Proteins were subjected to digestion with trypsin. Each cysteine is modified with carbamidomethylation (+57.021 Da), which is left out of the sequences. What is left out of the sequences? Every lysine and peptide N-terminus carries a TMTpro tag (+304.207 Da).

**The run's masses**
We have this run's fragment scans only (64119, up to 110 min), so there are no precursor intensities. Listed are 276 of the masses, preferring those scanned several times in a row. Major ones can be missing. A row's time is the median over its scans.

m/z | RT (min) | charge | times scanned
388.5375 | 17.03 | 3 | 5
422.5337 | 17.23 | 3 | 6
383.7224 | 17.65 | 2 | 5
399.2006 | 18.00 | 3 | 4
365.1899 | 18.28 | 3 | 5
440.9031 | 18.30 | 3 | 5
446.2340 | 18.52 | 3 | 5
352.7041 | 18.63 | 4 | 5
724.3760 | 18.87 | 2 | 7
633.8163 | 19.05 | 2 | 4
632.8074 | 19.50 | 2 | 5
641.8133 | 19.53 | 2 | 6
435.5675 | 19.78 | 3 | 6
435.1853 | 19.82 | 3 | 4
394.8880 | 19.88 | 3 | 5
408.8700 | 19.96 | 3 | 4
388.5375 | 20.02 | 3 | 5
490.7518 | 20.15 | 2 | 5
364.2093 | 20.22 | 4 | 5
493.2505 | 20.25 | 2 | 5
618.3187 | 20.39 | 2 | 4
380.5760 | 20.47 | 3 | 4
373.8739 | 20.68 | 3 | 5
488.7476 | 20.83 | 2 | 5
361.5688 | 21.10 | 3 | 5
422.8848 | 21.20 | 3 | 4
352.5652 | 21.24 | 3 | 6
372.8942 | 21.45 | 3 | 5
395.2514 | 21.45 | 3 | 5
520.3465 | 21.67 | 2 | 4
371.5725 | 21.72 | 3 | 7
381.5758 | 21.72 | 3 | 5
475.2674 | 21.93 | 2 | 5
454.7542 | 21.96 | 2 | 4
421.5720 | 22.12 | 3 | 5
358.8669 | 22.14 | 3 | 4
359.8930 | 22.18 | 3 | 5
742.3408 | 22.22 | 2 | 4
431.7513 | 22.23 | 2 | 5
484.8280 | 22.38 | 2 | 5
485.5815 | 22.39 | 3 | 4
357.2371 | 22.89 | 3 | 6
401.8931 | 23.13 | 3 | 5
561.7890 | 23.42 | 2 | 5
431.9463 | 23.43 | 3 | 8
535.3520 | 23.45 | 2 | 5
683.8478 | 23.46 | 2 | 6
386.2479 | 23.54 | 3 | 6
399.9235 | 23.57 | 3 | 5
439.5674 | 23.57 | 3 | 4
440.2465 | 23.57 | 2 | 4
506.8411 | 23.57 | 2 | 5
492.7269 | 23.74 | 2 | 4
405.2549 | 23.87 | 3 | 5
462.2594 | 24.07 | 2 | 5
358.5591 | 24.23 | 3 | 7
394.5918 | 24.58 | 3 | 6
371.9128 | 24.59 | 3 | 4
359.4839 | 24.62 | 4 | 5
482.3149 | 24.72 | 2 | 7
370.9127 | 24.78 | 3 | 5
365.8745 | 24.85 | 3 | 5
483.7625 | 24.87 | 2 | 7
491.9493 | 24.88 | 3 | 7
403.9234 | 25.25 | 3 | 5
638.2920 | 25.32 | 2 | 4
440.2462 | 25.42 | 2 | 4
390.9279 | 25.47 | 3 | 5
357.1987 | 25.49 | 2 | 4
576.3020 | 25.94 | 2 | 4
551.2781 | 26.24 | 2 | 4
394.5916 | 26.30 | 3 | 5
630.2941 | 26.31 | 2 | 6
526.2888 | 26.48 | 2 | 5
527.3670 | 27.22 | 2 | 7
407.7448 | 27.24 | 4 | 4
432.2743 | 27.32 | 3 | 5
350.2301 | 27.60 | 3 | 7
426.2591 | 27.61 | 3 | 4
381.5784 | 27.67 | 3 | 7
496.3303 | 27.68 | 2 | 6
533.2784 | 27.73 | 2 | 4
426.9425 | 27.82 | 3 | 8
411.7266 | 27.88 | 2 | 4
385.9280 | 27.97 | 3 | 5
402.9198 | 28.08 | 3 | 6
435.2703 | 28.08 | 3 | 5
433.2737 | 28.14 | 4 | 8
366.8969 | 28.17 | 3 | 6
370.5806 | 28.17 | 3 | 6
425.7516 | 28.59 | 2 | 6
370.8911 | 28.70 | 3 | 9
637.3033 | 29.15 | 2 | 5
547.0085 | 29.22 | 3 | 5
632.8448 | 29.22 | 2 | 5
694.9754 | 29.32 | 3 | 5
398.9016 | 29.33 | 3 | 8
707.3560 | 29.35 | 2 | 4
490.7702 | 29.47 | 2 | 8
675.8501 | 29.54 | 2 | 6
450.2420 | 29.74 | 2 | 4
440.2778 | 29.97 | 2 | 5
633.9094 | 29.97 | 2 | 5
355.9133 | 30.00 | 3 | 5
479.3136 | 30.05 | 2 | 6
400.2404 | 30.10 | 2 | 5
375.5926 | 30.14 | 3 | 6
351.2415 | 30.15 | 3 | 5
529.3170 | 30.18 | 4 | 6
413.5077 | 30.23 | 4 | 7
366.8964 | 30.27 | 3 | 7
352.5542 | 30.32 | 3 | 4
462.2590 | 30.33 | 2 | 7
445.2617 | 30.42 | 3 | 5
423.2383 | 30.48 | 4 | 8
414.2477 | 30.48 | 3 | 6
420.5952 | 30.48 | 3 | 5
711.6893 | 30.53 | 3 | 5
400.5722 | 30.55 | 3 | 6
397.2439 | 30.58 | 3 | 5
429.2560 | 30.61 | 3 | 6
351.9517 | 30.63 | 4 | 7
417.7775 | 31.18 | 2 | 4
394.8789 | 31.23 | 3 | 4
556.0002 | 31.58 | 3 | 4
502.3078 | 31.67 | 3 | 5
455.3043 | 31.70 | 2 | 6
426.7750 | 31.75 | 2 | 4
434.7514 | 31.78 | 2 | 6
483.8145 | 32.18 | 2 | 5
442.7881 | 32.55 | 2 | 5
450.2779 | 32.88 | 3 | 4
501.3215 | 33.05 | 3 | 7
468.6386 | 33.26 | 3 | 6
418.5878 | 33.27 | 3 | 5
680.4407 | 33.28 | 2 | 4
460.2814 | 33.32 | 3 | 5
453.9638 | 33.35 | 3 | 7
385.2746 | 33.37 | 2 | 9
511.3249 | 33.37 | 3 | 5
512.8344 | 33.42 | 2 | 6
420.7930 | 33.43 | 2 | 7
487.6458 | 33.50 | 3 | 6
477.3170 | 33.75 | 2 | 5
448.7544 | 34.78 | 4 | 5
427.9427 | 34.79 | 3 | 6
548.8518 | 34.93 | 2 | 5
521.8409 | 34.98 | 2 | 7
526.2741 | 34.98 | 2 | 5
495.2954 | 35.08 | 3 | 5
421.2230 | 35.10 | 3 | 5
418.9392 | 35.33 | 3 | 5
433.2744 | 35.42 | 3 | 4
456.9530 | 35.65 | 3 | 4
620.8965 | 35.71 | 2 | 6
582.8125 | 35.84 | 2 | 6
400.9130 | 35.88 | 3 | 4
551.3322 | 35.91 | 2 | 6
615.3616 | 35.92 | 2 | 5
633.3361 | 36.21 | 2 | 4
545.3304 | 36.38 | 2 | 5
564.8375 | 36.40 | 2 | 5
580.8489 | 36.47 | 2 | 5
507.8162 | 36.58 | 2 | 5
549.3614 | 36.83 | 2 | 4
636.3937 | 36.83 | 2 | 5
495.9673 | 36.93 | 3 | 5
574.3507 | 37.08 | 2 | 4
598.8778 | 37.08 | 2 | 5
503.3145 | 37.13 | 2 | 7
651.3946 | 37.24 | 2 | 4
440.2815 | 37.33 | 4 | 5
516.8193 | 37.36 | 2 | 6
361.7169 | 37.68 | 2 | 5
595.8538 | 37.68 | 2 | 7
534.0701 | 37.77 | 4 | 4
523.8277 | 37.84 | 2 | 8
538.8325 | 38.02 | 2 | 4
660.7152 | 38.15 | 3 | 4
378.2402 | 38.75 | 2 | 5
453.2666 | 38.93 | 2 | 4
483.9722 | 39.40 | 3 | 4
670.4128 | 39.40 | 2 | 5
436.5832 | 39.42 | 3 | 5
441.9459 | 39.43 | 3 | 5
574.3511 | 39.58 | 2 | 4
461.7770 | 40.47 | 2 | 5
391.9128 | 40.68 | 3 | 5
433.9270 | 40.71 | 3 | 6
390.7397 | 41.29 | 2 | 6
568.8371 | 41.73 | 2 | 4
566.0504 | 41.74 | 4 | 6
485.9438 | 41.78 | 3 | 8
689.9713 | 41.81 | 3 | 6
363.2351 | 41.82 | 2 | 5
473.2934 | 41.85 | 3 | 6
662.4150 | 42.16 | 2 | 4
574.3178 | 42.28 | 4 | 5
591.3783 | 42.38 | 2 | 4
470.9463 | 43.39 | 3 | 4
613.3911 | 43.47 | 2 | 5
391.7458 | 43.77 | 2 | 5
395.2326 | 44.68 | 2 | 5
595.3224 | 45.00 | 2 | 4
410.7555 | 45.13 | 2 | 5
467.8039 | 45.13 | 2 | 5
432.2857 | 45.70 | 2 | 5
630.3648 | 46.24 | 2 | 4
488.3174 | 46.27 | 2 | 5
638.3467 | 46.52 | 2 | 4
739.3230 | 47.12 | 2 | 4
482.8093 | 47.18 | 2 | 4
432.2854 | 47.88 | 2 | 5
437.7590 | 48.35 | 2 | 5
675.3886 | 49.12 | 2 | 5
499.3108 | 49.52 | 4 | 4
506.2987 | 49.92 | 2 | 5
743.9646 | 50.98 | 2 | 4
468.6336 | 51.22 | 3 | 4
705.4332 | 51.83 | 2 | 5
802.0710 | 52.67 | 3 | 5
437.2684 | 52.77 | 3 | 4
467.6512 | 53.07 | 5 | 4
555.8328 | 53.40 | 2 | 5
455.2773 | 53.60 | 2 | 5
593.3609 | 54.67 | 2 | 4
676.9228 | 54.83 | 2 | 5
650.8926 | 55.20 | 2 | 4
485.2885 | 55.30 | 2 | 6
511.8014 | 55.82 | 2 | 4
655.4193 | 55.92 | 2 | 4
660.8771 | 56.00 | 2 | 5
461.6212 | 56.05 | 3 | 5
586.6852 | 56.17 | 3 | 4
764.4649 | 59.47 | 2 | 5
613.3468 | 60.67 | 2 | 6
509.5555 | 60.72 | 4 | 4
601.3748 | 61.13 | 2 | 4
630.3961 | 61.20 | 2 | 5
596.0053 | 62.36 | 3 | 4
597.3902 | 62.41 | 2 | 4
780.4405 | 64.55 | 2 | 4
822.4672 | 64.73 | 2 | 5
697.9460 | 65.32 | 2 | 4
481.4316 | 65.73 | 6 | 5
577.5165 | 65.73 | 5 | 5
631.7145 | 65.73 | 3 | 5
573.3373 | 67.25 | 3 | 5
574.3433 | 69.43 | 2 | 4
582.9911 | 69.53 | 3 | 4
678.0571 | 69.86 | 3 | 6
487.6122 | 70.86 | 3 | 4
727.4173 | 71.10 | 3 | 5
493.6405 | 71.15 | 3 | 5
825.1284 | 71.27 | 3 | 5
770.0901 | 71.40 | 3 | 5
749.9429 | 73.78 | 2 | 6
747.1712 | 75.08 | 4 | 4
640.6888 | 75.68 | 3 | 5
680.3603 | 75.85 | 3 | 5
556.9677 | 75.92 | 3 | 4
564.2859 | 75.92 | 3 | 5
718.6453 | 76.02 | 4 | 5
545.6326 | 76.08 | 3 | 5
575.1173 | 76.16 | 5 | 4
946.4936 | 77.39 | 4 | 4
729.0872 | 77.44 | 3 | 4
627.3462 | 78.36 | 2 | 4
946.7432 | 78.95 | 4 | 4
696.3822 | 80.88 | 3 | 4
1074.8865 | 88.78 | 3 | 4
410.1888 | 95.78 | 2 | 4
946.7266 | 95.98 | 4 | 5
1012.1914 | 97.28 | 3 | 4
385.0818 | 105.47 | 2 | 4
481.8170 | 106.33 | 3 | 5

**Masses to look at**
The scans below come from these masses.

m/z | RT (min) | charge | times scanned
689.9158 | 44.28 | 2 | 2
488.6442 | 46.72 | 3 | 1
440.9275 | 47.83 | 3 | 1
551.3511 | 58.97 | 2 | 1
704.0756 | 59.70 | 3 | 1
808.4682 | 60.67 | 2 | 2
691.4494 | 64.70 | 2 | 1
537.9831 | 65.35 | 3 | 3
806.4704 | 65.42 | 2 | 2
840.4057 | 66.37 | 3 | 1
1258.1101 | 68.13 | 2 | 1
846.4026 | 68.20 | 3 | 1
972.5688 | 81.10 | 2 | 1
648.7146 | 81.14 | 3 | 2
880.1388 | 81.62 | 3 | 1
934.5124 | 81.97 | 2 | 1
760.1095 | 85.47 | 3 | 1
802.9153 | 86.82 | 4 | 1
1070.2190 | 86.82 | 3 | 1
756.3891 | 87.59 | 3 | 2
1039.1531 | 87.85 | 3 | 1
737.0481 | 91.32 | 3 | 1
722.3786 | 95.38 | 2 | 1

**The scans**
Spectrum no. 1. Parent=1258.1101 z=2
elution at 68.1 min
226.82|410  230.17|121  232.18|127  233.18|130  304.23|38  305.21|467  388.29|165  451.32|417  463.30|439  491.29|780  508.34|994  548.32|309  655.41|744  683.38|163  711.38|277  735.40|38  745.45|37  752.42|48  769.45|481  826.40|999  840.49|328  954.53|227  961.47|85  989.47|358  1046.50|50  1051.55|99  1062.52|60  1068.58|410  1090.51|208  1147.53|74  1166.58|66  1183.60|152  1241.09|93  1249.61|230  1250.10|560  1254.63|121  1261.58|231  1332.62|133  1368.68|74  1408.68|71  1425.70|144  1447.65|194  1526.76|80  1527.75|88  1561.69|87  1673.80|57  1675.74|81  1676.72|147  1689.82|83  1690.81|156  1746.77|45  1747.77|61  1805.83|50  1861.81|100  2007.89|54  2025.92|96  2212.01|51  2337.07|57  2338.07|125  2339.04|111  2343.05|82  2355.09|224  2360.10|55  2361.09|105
Ions assigned: 451.32 = y1 +K, 508.34 = y2 +G, 655.41 = y3 +F, 769.45 = y4 +N, 840.49 = y5 +A, 954.53 = y6 +N, 1068.58 = y7 +N, 1183.60 = y8 +D, 1254.63 = y9 +A, 1368.68 = y10 +N, 1425.70 = y11 +G, 1526.76 = y12 +T, 1689.82 = y13 +Y, 491.29 = b1 +W, 548.32 = b2 +G, 711.38 = b3 +Y, 826.40 = b4 +D, 989.47 = b5 +Y, 1090.51 = b6 +T, 1147.53 = b7 +G, 1261.58 = b8 +N, 1332.62 = b9 +A, 1447.65 = b10 +D, 1561.69 = b11 +N, 1675.74 = b12 +N, 1746.77 = b13 +A, 2007.89 = b15 +NF, 752.42 = y4-NH3, 1051.55 = y7-NH3, 1166.58 = y8-NH3, 1408.68 = y11-NH3, 463.30 = a1, 683.38 = a3, 961.47 = a5, 1062.52 = a6, 1249.61 = precursor-NH3²⁺, 305.21 = cleaved tag, 1527.75 = y12 iso1, 1690.81 = y13 iso1, 1747.77 = b13 iso1
Putative IDs:
#1 WGYDYTGNADNNANFGK - 0.99

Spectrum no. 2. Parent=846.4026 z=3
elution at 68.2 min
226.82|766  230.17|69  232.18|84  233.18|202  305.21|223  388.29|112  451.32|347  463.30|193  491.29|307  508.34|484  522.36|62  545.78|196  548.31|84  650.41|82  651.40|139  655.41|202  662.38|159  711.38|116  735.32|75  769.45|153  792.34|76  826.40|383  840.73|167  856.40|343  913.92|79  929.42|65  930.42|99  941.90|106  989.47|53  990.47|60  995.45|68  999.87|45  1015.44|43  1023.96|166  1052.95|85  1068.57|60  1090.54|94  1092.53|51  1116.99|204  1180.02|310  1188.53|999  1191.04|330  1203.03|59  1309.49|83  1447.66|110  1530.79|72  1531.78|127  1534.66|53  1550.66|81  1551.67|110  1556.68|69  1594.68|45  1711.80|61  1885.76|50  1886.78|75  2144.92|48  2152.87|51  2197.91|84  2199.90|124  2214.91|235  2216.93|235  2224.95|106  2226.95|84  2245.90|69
Ions assigned: no assignments
Putative IDs: none found

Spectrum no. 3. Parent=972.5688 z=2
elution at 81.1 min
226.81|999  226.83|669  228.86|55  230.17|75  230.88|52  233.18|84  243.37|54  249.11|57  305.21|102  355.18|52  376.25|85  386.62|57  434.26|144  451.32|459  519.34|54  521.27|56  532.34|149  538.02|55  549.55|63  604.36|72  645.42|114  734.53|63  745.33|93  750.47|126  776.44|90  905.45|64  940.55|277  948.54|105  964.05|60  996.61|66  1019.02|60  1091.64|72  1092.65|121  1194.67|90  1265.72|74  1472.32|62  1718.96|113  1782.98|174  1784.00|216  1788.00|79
Ions assigned: 451.32 = y1 +K, 750.47 = y4 +AEV, 996.61 = y6 +FV, 376.25 = b1 +A, 532.34 = b3 +GV, 645.42 = b4 +L, 948.54 = b7 +ESS, 1194.67 = b9 +FV, 1265.72 = b10 +A, 776.44 = y12-NH3²⁺, 964.05 = precursor-NH3²⁺, 305.21 = cleaved tag
Putative IDs:
#1 AGVLESSFVAEVK - 0.99

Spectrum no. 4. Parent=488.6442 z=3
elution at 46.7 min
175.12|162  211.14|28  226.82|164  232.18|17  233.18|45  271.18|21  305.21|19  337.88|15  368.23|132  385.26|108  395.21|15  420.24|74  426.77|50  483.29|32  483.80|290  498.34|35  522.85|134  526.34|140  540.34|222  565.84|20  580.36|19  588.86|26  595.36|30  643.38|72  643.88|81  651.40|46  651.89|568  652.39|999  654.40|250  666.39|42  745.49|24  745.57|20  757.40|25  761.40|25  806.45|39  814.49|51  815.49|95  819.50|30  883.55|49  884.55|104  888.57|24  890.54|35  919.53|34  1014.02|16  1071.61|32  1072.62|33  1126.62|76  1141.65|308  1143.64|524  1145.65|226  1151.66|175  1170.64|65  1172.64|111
Ions assigned: 175.12 = y1 +R, 385.26 = y3 +PI, 498.34 = y4 +I, 522.85 = y6²⁺ +KN, 420.24 = b1 +D, 426.77 = b2²⁺ +K, 483.80 = b3²⁺ +N, 540.34 = b4²⁺ +I, 588.86 = b5²⁺ +P, 271.18 = y2-NH3, 368.23 = y3-NH3, 595.36 = y5-NH3, 580.36 = b5-NH3²⁺, 305.21 = cleaved tag
Putative IDs:
#1 DKNIPIR - 0.99

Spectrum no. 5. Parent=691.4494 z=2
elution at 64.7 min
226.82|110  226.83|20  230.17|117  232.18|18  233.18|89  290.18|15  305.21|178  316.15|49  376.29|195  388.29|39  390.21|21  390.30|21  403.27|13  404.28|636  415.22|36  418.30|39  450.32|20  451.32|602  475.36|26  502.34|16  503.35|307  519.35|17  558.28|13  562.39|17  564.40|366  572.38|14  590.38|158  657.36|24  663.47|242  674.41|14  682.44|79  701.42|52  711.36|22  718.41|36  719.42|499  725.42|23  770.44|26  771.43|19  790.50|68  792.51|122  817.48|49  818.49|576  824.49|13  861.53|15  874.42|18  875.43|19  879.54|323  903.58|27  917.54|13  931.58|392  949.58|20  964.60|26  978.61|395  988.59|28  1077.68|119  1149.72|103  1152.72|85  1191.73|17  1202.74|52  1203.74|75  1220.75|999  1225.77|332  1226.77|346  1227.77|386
Ions assigned: 451.32 = y1 +K, 564.40 = y2 +I, 663.47 = y3 +V, 792.51 = y4 +E, 879.54 = y5 +S, 978.61 = y6 +V, 404.28 = b1 +V, 503.35 = b2 +V, 590.38 = b3 +S, 719.42 = b4 +E, 818.49 = b5 +V, 931.58 = b6 +I, 861.53 = y5-H2O, 572.38 = b3-H2O, 701.42 = b4-H2O, 376.29 = a1, 475.36 = a2, 562.39 = a3, 790.50 = a5, 903.58 = a6, 682.44 = precursor-H2O²⁺, 316.15 = int(VSE), 415.22 = int(VSEV), 305.21 = cleaved tag
Putative IDs:
#1 VVSEVIK - 0.99

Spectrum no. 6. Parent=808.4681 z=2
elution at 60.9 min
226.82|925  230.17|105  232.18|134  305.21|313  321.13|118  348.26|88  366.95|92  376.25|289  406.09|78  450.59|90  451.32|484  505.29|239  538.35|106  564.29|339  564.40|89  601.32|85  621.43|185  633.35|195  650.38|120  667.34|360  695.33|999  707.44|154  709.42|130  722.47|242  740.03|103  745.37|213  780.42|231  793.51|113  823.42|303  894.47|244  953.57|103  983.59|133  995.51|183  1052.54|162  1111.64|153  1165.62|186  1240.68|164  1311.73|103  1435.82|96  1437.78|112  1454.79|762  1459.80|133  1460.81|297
Ions assigned: 451.32 = y1 +K, 564.40 = y2 +L, 621.43 = y3 +G, 722.47 = y4 +T, 793.51 = y5 +A, 983.59 = y6 +W[Trp->Kynurenin], 1111.64 = y7 +Q, 1240.68 = y8 +E, 376.25 = b1 +A, 505.29 = b2 +E, 633.35 = b3 +Q, 823.42 = b4 +W[Trp->Kynurenin], 894.47 = b5 +A, 995.51 = b6 +T, 1052.54 = b7 +G, 1165.62 = b8 +L, 348.26 = a1, 305.21 = cleaved tag
Putative IDs:
#1 AEQW[Trp->Kynurenin]ATGLK - 0.90

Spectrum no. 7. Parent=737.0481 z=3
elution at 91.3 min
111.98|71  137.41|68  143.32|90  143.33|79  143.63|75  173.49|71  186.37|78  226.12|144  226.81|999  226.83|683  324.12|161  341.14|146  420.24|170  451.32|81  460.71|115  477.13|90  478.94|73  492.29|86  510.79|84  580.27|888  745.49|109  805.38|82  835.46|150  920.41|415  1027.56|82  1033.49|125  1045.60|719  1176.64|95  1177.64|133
Ions assigned: 492.29 = y4, 835.46 = y7 +TEL, 1045.60 = y9 +PL, 1176.64 = y10 +M, 420.24 = b1 +D, 580.27 = b2 +C, 805.38 = b4 +PQ, 920.41 = b5 +D, 1033.49 = b6 +I, 226.12 = int(PQ), 341.14 = int(PQD), 1177.64 = y10 iso1
Putative IDs:
#1 DCPQDIMPLTELFVAR - 0.99

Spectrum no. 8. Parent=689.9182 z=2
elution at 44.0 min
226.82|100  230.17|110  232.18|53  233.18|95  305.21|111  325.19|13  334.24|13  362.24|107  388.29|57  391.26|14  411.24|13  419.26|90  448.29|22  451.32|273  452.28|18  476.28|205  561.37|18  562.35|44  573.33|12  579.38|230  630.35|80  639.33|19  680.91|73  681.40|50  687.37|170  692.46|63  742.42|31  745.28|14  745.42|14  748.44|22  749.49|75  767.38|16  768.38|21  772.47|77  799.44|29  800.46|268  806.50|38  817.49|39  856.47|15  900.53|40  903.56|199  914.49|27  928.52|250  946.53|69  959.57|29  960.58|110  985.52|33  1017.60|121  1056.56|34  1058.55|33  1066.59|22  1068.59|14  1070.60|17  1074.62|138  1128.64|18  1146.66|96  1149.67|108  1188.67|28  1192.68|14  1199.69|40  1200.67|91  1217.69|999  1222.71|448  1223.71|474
Ions assigned: 451.32 = y1 +K, 579.38 = y2 +Q, 692.46 = y3 +L, 749.49 = y4 +G, 806.50 = y5 +G, 903.56 = y6 +P, 452.28 = y6²⁺, 960.58 = y7 +G, 1017.60 = y8 +G, 362.24 = b1 +G, 419.26 = b2 +G, 476.28 = b3 +G, 573.33 = b4 +P, 630.35 = b5 +G, 687.37 = b6 +G, 800.46 = b7 +L, 928.52 = b8 +Q, 561.37 = y2-H2O, 562.35 = y2-NH3, 334.24 = a1, 391.26 = a2, 448.29 = a3, 772.47 = a7, 900.53 = a8, 680.91 = precursor-H2O²⁺, 681.40 = precursor-NH3²⁺, 325.19 = int(PGGL), 305.21 = cleaved tag
Putative IDs:
#1 GGGPGGLQK - 0.99

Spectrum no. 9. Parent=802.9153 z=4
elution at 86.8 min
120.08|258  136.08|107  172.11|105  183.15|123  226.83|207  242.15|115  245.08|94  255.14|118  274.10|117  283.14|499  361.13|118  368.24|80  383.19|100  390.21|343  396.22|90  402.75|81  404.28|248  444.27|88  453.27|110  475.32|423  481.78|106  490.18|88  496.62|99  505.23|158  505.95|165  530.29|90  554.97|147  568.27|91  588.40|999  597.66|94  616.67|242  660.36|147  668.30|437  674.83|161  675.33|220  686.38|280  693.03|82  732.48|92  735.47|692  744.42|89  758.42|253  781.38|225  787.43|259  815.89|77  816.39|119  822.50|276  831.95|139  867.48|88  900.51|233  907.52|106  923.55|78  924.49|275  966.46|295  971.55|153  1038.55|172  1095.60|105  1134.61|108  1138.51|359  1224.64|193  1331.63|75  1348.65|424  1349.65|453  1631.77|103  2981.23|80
Ions assigned: 390.21 = y3 +TNR, 505.23 = y4 +D, 668.30 = y5 +Y, 781.38 = y6 +I, 966.46 = y8 +GQ, 1138.51 = y10 +GD, 1348.65 = y12 +PL, 674.83 = y12²⁺, 815.89 = y15²⁺ +PGQ, 404.28 = b1 +V, 475.32 = b2 +A, 588.40 = b3 +L, 735.47 = b4 +F, 822.50 = b5 +S, 923.55 = b6 +T, 1095.60 = b8 +GD, 1224.64 = b9 +E, 1331.63 = y12-NH3, 242.15 = int(LQ), 245.08 = int(DE), 274.10 = int(TGD), 283.14 = int(PGQ), 361.13 = int(STGD), 383.19 = int(PLGD), 396.22 = int(QLPG), 568.27 = int(PLGDGQ), 120.08 = imm(F), 136.08 = imm(Y), 675.33 = y12²⁺ iso1, 816.39 = y15²⁺ iso1, 1349.65 = y12 iso1
Putative IDs:
#1 VALFSTGDELQLPGQPLGDGQIYDTNR - 0.99

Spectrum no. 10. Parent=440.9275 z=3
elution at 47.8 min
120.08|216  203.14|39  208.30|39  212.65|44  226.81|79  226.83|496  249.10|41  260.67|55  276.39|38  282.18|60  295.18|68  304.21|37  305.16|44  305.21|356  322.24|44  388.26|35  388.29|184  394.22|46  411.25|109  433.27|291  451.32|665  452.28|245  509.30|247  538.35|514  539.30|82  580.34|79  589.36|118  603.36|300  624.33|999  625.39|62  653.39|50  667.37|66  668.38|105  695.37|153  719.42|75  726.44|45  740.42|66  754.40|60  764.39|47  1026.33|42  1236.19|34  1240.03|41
Ions assigned: no assignments
Putative IDs: no confident match

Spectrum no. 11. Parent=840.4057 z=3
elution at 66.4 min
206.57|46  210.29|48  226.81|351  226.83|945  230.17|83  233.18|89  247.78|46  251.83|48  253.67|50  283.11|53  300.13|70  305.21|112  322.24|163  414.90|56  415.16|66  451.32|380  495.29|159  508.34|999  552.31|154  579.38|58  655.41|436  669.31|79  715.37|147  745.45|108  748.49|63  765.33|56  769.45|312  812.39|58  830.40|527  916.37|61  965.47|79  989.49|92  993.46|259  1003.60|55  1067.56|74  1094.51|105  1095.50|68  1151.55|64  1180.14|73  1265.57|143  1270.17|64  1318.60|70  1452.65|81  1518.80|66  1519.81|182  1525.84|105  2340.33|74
Relative to scan 1, the neutral mass is about 3.99 Da heavier. Shared peaks include that scan's y1, y2, y3 and y4. Moved by the same mass: that scan's b1 to 495.29, b2 to 552.31, b3 to 715.37, b4 to 830.40, b5 to 993.46.
Ions assigned: 451.32 = y1 +K, 508.34 = y2 +G, 655.41 = y3 +F, 769.45 = y4 +N, 495.29 = b1 +W[Trp->Kynurenin], 552.31 = b2 +G, 715.37 = b3 +Y, 830.40 = b4 +D, 993.46 = b5 +Y, 1094.51 = b6 +T, 1265.57 = b8 +GN, 812.39 = b4-H2O, 1318.60 = b9-H2O, 965.47 = a5, 300.13 = int(NNA), 415.16 = int(NADN), 305.21 = cleaved tag
Putative IDs:
#1 W[Trp->Kynurenin]GYDYTGNADNNANFGK - 0.90

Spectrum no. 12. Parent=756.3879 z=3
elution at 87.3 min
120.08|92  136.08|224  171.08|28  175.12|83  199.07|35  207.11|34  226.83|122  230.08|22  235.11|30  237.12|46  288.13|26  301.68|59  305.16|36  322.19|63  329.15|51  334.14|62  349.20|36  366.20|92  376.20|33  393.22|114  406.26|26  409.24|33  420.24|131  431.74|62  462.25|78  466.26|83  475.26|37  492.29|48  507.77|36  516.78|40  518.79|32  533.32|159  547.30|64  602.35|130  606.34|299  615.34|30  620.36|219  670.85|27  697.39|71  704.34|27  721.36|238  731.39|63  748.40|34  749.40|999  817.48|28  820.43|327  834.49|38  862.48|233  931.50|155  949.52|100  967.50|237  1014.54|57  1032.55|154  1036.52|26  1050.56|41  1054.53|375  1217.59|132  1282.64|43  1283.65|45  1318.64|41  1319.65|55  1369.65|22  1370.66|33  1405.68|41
Ions assigned: 175.12 = y1 +R, 322.19 = y2 +F, 393.22 = y3 +A, 492.29 = y4 +V, 606.34 = y5 +N, 721.36 = y6 +D, 820.43 = y7 +V, 967.50 = y8 +F, 1054.53 = y9 +S, 1217.59 = y10 +Y, 1318.64 = y11 +T, 1405.68 = y12 +S, 420.24 = b1 +D, 533.32 = b2 +L, 620.36 = b3 +S, 749.40 = b4 +E, 862.48 = b5 +L, 949.52 = b6 +S, 1050.56 = b7 +T, 305.16 = y2-NH3, 376.20 = y3-NH3, 704.34 = y6-NH3, 1036.52 = y9-H2O, 602.35 = b3-H2O, 731.39 = b4-H2O, 931.50 = b6-H2O, 1032.55 = b7-H2O, 1282.64 = b9-H2O, 834.49 = a5, 207.11 = int(SF-CO), 230.08 = int(DN), 235.11 = int(SF), 329.15 = int(VDN), 120.08 = imm(F), 136.08 = imm(Y), 1283.65 = b9-H2O iso1, 1319.65 = y11 iso1
Putative IDs:
#1 DLSELSTYSFVDNVAFR - 0.99

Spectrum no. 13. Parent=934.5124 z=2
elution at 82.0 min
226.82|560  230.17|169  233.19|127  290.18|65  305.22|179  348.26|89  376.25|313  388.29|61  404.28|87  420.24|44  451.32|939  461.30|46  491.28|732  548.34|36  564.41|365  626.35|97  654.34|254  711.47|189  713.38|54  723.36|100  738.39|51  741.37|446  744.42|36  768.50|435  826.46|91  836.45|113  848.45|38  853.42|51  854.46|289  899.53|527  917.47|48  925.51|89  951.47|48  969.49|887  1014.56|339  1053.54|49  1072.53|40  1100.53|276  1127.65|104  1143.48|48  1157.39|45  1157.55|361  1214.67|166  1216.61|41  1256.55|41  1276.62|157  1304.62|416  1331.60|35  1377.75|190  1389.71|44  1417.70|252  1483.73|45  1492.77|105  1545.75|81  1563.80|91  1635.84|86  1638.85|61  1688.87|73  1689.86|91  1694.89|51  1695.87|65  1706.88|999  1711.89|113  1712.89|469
Ions assigned: 451.32 = y1 +K, 564.41 = y2 +I, 711.47 = y3 +F, 768.50 = y4 +G, 899.53 = y5 +M, 1014.56 = y6 +D, 1127.65 = y7 +I, 1214.67 = y8 +S, 1377.75 = y9 +Y, 1492.77 = y10 +D, 376.25 = b1 +A, 491.28 = b2 +D, 654.34 = b3 +Y, 741.37 = b4 +S, 854.46 = b5 +I, 969.49 = b6 +D, 1100.53 = b7 +M, 1157.55 = b8 +G, 1304.62 = b9 +F, 1417.70 = b10 +I, 723.36 = b4-H2O, 836.45 = b5-H2O, 951.47 = b6-H2O, 348.26 = a1, 626.35 = a3, 713.38 = a4, 826.46 = a5, 1072.53 = a7, 1276.62 = a9, 1389.71 = a10, 925.51 = precursor-H2O²⁺, 305.22 = cleaved tag
Putative IDs:
#1 ADYSIDMGFIK - 0.99

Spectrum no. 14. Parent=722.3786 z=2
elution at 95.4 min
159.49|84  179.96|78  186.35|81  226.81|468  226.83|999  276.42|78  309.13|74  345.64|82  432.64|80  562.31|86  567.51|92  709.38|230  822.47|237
Ions assigned: 562.31 = b3 +GAE, 709.38 = b4 +F, 822.47 = b5 +I
Putative IDs:
#1 GAEFILFDMP - 0.75

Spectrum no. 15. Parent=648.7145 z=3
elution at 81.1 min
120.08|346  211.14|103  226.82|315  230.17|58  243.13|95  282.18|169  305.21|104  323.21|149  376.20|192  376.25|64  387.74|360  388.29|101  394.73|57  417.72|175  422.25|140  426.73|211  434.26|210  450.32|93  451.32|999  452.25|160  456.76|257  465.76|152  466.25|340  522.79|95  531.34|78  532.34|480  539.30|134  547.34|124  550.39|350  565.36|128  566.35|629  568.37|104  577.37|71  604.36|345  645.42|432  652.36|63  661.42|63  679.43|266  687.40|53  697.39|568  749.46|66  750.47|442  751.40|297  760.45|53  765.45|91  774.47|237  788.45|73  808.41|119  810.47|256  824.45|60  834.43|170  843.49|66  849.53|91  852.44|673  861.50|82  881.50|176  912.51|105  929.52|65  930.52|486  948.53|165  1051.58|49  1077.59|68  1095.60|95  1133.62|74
Same neutral mass as scan 3, at another charge and at about the same time. Recurring here: that scan's b1, b3, b4, b7, y1 and y4.
Ions assigned: 451.32 = y1 +K, 550.39 = y2 +V, 679.43 = y3 +E, 750.47 = y4 +A, 849.53 = y5 +V, 376.25 = b1 +A, 532.34 = b3 +GV, 645.42 = b4 +L, 774.47 = b5 +E, 861.50 = b6 +S, 948.53 = b7 +S, 1095.60 = b8 +F, 661.42 = y3-H2O, 843.49 = b6-H2O, 930.52 = b7-H2O, 1077.59 = b8-H2O, 120.08 = imm(F), 305.21 = cleaved tag
Putative IDs:
#1 AGVLESSFVAEVK - 0.99

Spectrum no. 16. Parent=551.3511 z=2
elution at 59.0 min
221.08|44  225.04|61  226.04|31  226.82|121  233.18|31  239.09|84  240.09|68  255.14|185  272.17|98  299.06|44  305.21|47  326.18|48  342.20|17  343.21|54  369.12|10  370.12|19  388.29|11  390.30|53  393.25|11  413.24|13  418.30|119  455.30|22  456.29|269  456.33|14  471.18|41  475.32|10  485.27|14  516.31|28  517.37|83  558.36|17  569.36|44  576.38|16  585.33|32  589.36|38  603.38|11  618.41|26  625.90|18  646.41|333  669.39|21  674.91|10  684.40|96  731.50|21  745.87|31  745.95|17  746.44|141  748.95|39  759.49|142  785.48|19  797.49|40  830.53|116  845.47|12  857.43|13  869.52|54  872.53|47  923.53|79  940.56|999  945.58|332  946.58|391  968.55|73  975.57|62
Ions assigned: 272.17 = y2 +PR, 343.21 = y3 +A, 456.29 = y4 +I, 585.33 = y5 +E, 684.40 = y6 +V, 418.30 = b1 +I, 517.37 = b2 +V, 646.41 = b3 +E, 759.49 = b4 +I, 830.53 = b5 +A, 255.14 = y2-NH3, 326.18 = y3-NH3, 390.30 = a1, 618.41 = a3, 731.50 = a4, 342.20 = int(VEI), 413.24 = int(VEIA), 305.21 = cleaved tag
Putative IDs:
#1 IVEIAPR - 0.99

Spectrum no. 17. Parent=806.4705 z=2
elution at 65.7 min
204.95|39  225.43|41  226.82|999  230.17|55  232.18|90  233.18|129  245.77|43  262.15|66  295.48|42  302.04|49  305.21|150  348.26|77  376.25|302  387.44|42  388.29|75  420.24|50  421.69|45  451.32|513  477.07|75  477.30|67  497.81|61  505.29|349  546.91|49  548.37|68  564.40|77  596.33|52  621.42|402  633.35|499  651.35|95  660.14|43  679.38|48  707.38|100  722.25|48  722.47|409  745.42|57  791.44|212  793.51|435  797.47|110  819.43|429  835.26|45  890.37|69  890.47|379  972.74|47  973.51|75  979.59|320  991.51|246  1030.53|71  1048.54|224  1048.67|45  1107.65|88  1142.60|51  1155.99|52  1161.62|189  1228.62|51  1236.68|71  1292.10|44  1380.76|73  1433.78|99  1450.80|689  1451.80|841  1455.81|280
Relative to scan 6, the neutral mass is about 4.00 Da lighter. Shared peaks include scan 6's b1, b2, b3, y1, y2, y3, y4 and y5. Shifted by that mass: scan 6's b4 to 819.43, b5 to 890.47, b6 to 991.51, b7 to 1048.54, b8 to 1161.62.
Ions assigned: 451.32 = y1 +K, 564.40 = y2 +L, 621.42 = y3 +G, 722.47 = y4 +T, 793.51 = y5 +A, 979.59 = y6 +W, 1107.65 = y7 +Q, 1236.68 = y8 +E, 376.25 = b1 +A, 505.29 = b2 +E, 633.35 = b3 +Q, 819.43 = b4 +W, 890.47 = b5 +A, 991.51 = b6 +T, 1048.54 = b7 +G, 1161.62 = b8 +L, 973.51 = b6-H2O, 1030.53 = b7-H2O, 348.26 = a1, 477.30 = a2, 791.44 = a4, 797.47 = precursor-H2O²⁺, 305.21 = cleaved tag
Putative IDs:
#1 AEQWATGLK - 0.99

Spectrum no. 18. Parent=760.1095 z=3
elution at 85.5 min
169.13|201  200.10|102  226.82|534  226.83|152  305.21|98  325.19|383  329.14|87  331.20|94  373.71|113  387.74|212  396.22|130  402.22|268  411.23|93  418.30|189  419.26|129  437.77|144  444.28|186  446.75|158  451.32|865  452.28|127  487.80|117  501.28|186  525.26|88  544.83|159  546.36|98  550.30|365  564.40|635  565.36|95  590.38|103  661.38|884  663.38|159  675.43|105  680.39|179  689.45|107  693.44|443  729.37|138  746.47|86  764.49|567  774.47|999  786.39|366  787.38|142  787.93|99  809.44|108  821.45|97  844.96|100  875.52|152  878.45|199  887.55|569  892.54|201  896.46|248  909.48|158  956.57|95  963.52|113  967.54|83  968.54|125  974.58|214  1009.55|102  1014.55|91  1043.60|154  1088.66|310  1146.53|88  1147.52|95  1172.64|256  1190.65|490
Ions assigned: 451.32 = y1 +K, 564.40 = y2 +L, 693.44 = y3 +E, 764.49 = y4 +A, 892.54 = y5 +Q, 1088.66 = y7 +PV, 544.83 = y7²⁺, 418.30 = b1 +L, 546.36 = b2 +Q, 661.38 = b3 +D, 774.47 = b4 +L, 887.55 = b5 +L, 974.58 = b6 +S, 1190.65 = b8 +SE, 675.43 = y3-H2O, 746.47 = y4-H2O, 875.52 = y5-NH3, 437.77 = y5-H2O²⁺, 487.80 = y6-NH3²⁺, 956.57 = b6-H2O, 1043.60 = b7-H2O, 1172.64 = b8-H2O, 200.10 = int(QA), 325.19 = int(PVQ), 329.14 = int(QAE), 396.22 = int(PVQA), 525.26 = int(PVQAE), 305.21 = cleaved tag
Putative IDs:
#1 LQDLLSSEPVQAELK - 0.99
Apparently also in the isolation window: NMITGAAQMDGAILVVSSADGPMPQTR [z=4] - 501.28 = y4, 550.30 = b2, 663.38 = b3, 729.37 = y6, 786.39 = y7, 821.45 = b5, 963.52 = b7

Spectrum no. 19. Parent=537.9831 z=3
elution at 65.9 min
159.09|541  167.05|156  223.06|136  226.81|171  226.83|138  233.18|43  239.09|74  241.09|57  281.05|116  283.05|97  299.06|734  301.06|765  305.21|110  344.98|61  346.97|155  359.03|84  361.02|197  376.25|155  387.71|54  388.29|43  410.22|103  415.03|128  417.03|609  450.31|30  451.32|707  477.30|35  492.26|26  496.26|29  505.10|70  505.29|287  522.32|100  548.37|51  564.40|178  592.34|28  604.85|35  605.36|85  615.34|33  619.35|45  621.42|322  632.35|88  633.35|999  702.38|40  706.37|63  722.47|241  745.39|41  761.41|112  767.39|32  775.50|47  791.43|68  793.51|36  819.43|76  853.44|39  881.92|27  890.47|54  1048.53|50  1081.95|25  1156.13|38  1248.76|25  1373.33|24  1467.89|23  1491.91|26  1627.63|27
The same neutral mass as scan 17, at another charge and at about the same time. The peaks in common include scan 17's b4, b5, b7, y1, y2, y3, y4 and y5.
Ions assigned: 451.32 = y1 +K, 564.40 = y2 +L, 621.42 = y3 +G, 722.47 = y4 +T, 793.51 = y5 +A, 376.25 = b1 +A, 505.29 = b2 +E, 633.35 = b3 +Q, 819.43 = b4 +W, 890.47 = b5 +A, 1048.53 = b7 +TG, 775.50 = y5-H2O, 615.34 = b3-H2O, 477.30 = a2, 605.36 = a3, 791.43 = a4, 159.09 = imm(W), 305.21 = cleaved tag
Putative IDs:
#1 AEQWATGLK - 0.99

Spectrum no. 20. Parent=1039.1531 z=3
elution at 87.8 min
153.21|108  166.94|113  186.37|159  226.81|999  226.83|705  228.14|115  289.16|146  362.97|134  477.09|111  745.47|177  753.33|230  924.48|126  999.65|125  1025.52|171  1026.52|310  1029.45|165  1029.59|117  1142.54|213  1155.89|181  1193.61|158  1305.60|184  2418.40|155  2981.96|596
Ions assigned: 289.16 = y2 +NR, 753.33 = y6, 1029.45 = y8 +FE, 1142.54 = y9 +L, 1305.60 = y10 +Y, 924.48 = b6, 1025.52 = b7 +T, 1193.61 = b9 +PA
Putative IDs:
#1 TGWTSSTPALENM[Oxidation]NYLFEGMFENR - 0.90

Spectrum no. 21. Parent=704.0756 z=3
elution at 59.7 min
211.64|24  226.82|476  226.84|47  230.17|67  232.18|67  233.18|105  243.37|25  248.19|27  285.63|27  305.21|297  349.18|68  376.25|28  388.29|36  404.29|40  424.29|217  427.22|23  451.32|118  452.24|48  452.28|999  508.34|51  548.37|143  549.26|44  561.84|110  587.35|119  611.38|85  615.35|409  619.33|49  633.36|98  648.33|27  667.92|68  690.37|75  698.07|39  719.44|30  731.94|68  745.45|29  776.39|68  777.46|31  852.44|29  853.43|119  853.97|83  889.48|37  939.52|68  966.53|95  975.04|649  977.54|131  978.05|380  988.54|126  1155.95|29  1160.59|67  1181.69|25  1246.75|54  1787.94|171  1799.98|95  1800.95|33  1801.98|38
Ions assigned: 349.18 = y3 +SSR, 549.26 = y5 +AE, 648.33 = y6 +V, 776.39 = y7 +Q, 889.48 = y8 +I, 988.54 = y9 +V, 1160.59 = y11 +GD, 853.97 = y13²⁺ +NK, 404.29 = b1 +V, 561.84 = b5²⁺, 611.38 = b6²⁺ +V, 667.92 = b7²⁺ +I, 731.94 = b8²⁺ +Q, 698.07 = precursor-H2O³⁺, 305.21 = cleaved tag
Putative IDs:
#1 VNKGDVIQVAESSR - 0.90

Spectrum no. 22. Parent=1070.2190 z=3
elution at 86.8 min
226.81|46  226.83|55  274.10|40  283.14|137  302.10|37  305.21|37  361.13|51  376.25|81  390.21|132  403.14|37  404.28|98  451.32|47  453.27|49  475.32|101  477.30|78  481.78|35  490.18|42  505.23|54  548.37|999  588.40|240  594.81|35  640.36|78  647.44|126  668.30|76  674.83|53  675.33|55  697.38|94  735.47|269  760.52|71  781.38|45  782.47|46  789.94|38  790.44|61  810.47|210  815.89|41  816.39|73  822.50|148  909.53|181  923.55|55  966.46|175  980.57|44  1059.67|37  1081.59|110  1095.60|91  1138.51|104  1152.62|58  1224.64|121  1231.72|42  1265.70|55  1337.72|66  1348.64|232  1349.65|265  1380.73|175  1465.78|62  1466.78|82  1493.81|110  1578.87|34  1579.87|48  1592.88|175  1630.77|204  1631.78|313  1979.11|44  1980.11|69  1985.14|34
Same neutral mass as scan 9, at another charge and at about the same time. Shared peaks include scan 9's y4, y5, y6, y8, y10, y12, y12²⁺ and y15²⁺.
Ions assigned: 390.21 = y3 +TNR, 505.23 = y4 +D, 668.30 = y5 +Y, 781.38 = y6 +I, 966.46 = y8 +GQ, 1138.51 = y10 +GD, 1348.64 = y12 +PL, 674.83 = y12²⁺, 1630.77 = y15 +PGQ, 815.89 = y15²⁺, 404.28 = b1 +V, 475.32 = b2 +A, 588.40 = b3 +L, 735.47 = b4 +F, 822.50 = b5 +S, 923.55 = b6 +T, 980.57 = b7 +G, 1095.60 = b8 +D, 1224.64 = b9 +E, 1337.72 = b10 +L, 1465.78 = b11 +Q, 1578.87 = b12 +L, 274.10 = int(TGD), 283.14 = int(PGQ), 302.10 = int(GDE), 361.13 = int(STGD), 403.14 = int(TGDE), 305.21 = cleaved tag, 675.33 = y12²⁺ iso1, 816.39 = y15²⁺ iso1, 1349.65 = y12 iso1, 1466.78 = b11 iso1, 1579.87 = b12 iso1, 1631.78 = y15 iso1
Putative IDs:
#1 VALFSTGDELQLPGQPLGDGQIYDTNR - 0.99
Apparently also in the isolation window: ATYGIVGDALDIVPK [z=2] - 451.32 = y1, 477.30 = b2, 548.37 = y2, 640.36 = b3, 647.44 = y3, 697.38 = b4, 760.52 = y4, 810.47 = b5, 909.53 = b6, 1059.67 = y7, 1152.62 = b9, 1231.72 = y9, 1265.70 = b10, 1380.73 = b11, 1493.81 = b12, 1592.88 = b13

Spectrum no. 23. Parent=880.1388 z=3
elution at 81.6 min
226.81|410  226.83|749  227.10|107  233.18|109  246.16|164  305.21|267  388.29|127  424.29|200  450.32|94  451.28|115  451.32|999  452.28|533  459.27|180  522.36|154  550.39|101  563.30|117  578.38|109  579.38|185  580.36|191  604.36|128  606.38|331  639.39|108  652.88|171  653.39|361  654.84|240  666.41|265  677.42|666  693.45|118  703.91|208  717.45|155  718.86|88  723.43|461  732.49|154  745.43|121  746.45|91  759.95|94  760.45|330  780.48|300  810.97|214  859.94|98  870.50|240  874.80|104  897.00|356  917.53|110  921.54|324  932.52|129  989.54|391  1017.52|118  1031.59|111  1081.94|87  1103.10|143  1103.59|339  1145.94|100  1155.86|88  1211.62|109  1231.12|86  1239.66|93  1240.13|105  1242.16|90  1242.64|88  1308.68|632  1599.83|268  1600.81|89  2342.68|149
Ions assigned: 451.32 = y1 +K, 580.36 = y2 +E, 693.45 = y3 +L, 780.48 = y4 +S, 917.53 = y5 +H, 459.27 = y5²⁺, 1031.59 = y6 +N, 606.38 = b3 +STL, 677.42 = b4 +A, 921.54 = b6 +PF, 578.38 = a3, 305.21 = cleaved tag
Putative IDs:
#1 STLAPFPEMSELNHSLEK - 0.99

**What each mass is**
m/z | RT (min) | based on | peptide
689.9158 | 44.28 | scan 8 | GGGPGGLQK
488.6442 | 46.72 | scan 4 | DKNIPIR
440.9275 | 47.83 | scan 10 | unknown
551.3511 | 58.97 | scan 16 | IVEIAPR
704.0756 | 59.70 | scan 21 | VNKGDVIQVAESSR
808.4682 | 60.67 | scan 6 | AEQW[Trp->Kynurenin]ATGLK
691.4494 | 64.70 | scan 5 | VVSEVIK
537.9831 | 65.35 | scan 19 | AEQWATGLK
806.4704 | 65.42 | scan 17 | AEQWATGLK
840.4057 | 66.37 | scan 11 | W[Trp->Kynurenin]GYDYTGNADNNANFGK
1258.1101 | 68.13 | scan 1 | WGYDYTGNADNNANFGK
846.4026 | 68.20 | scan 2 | unknown
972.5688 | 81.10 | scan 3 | AGVLESSFVAEVK
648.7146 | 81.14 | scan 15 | AGVLESSFVAEVK
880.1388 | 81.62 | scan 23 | STLAPFPEMSELNHSLEK
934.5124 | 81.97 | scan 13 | ADYSIDMGFIK
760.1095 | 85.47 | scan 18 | LQDLLSSEPVQAELK
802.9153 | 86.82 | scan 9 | VALFSTGDELQLPGQPLGDGQIYDTNR
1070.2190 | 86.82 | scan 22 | VALFSTGDELQLPGQPLGDGQIYDTNR
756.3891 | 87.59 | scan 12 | DLSELSTYSFVDNVAFR
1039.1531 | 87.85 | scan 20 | TGWTSSTPALENM[Oxidation]NYLFEGMFENR
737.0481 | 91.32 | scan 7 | DCPQDIMPLTELFVAR
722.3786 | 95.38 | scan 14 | GAEFILFDMP (uncertain)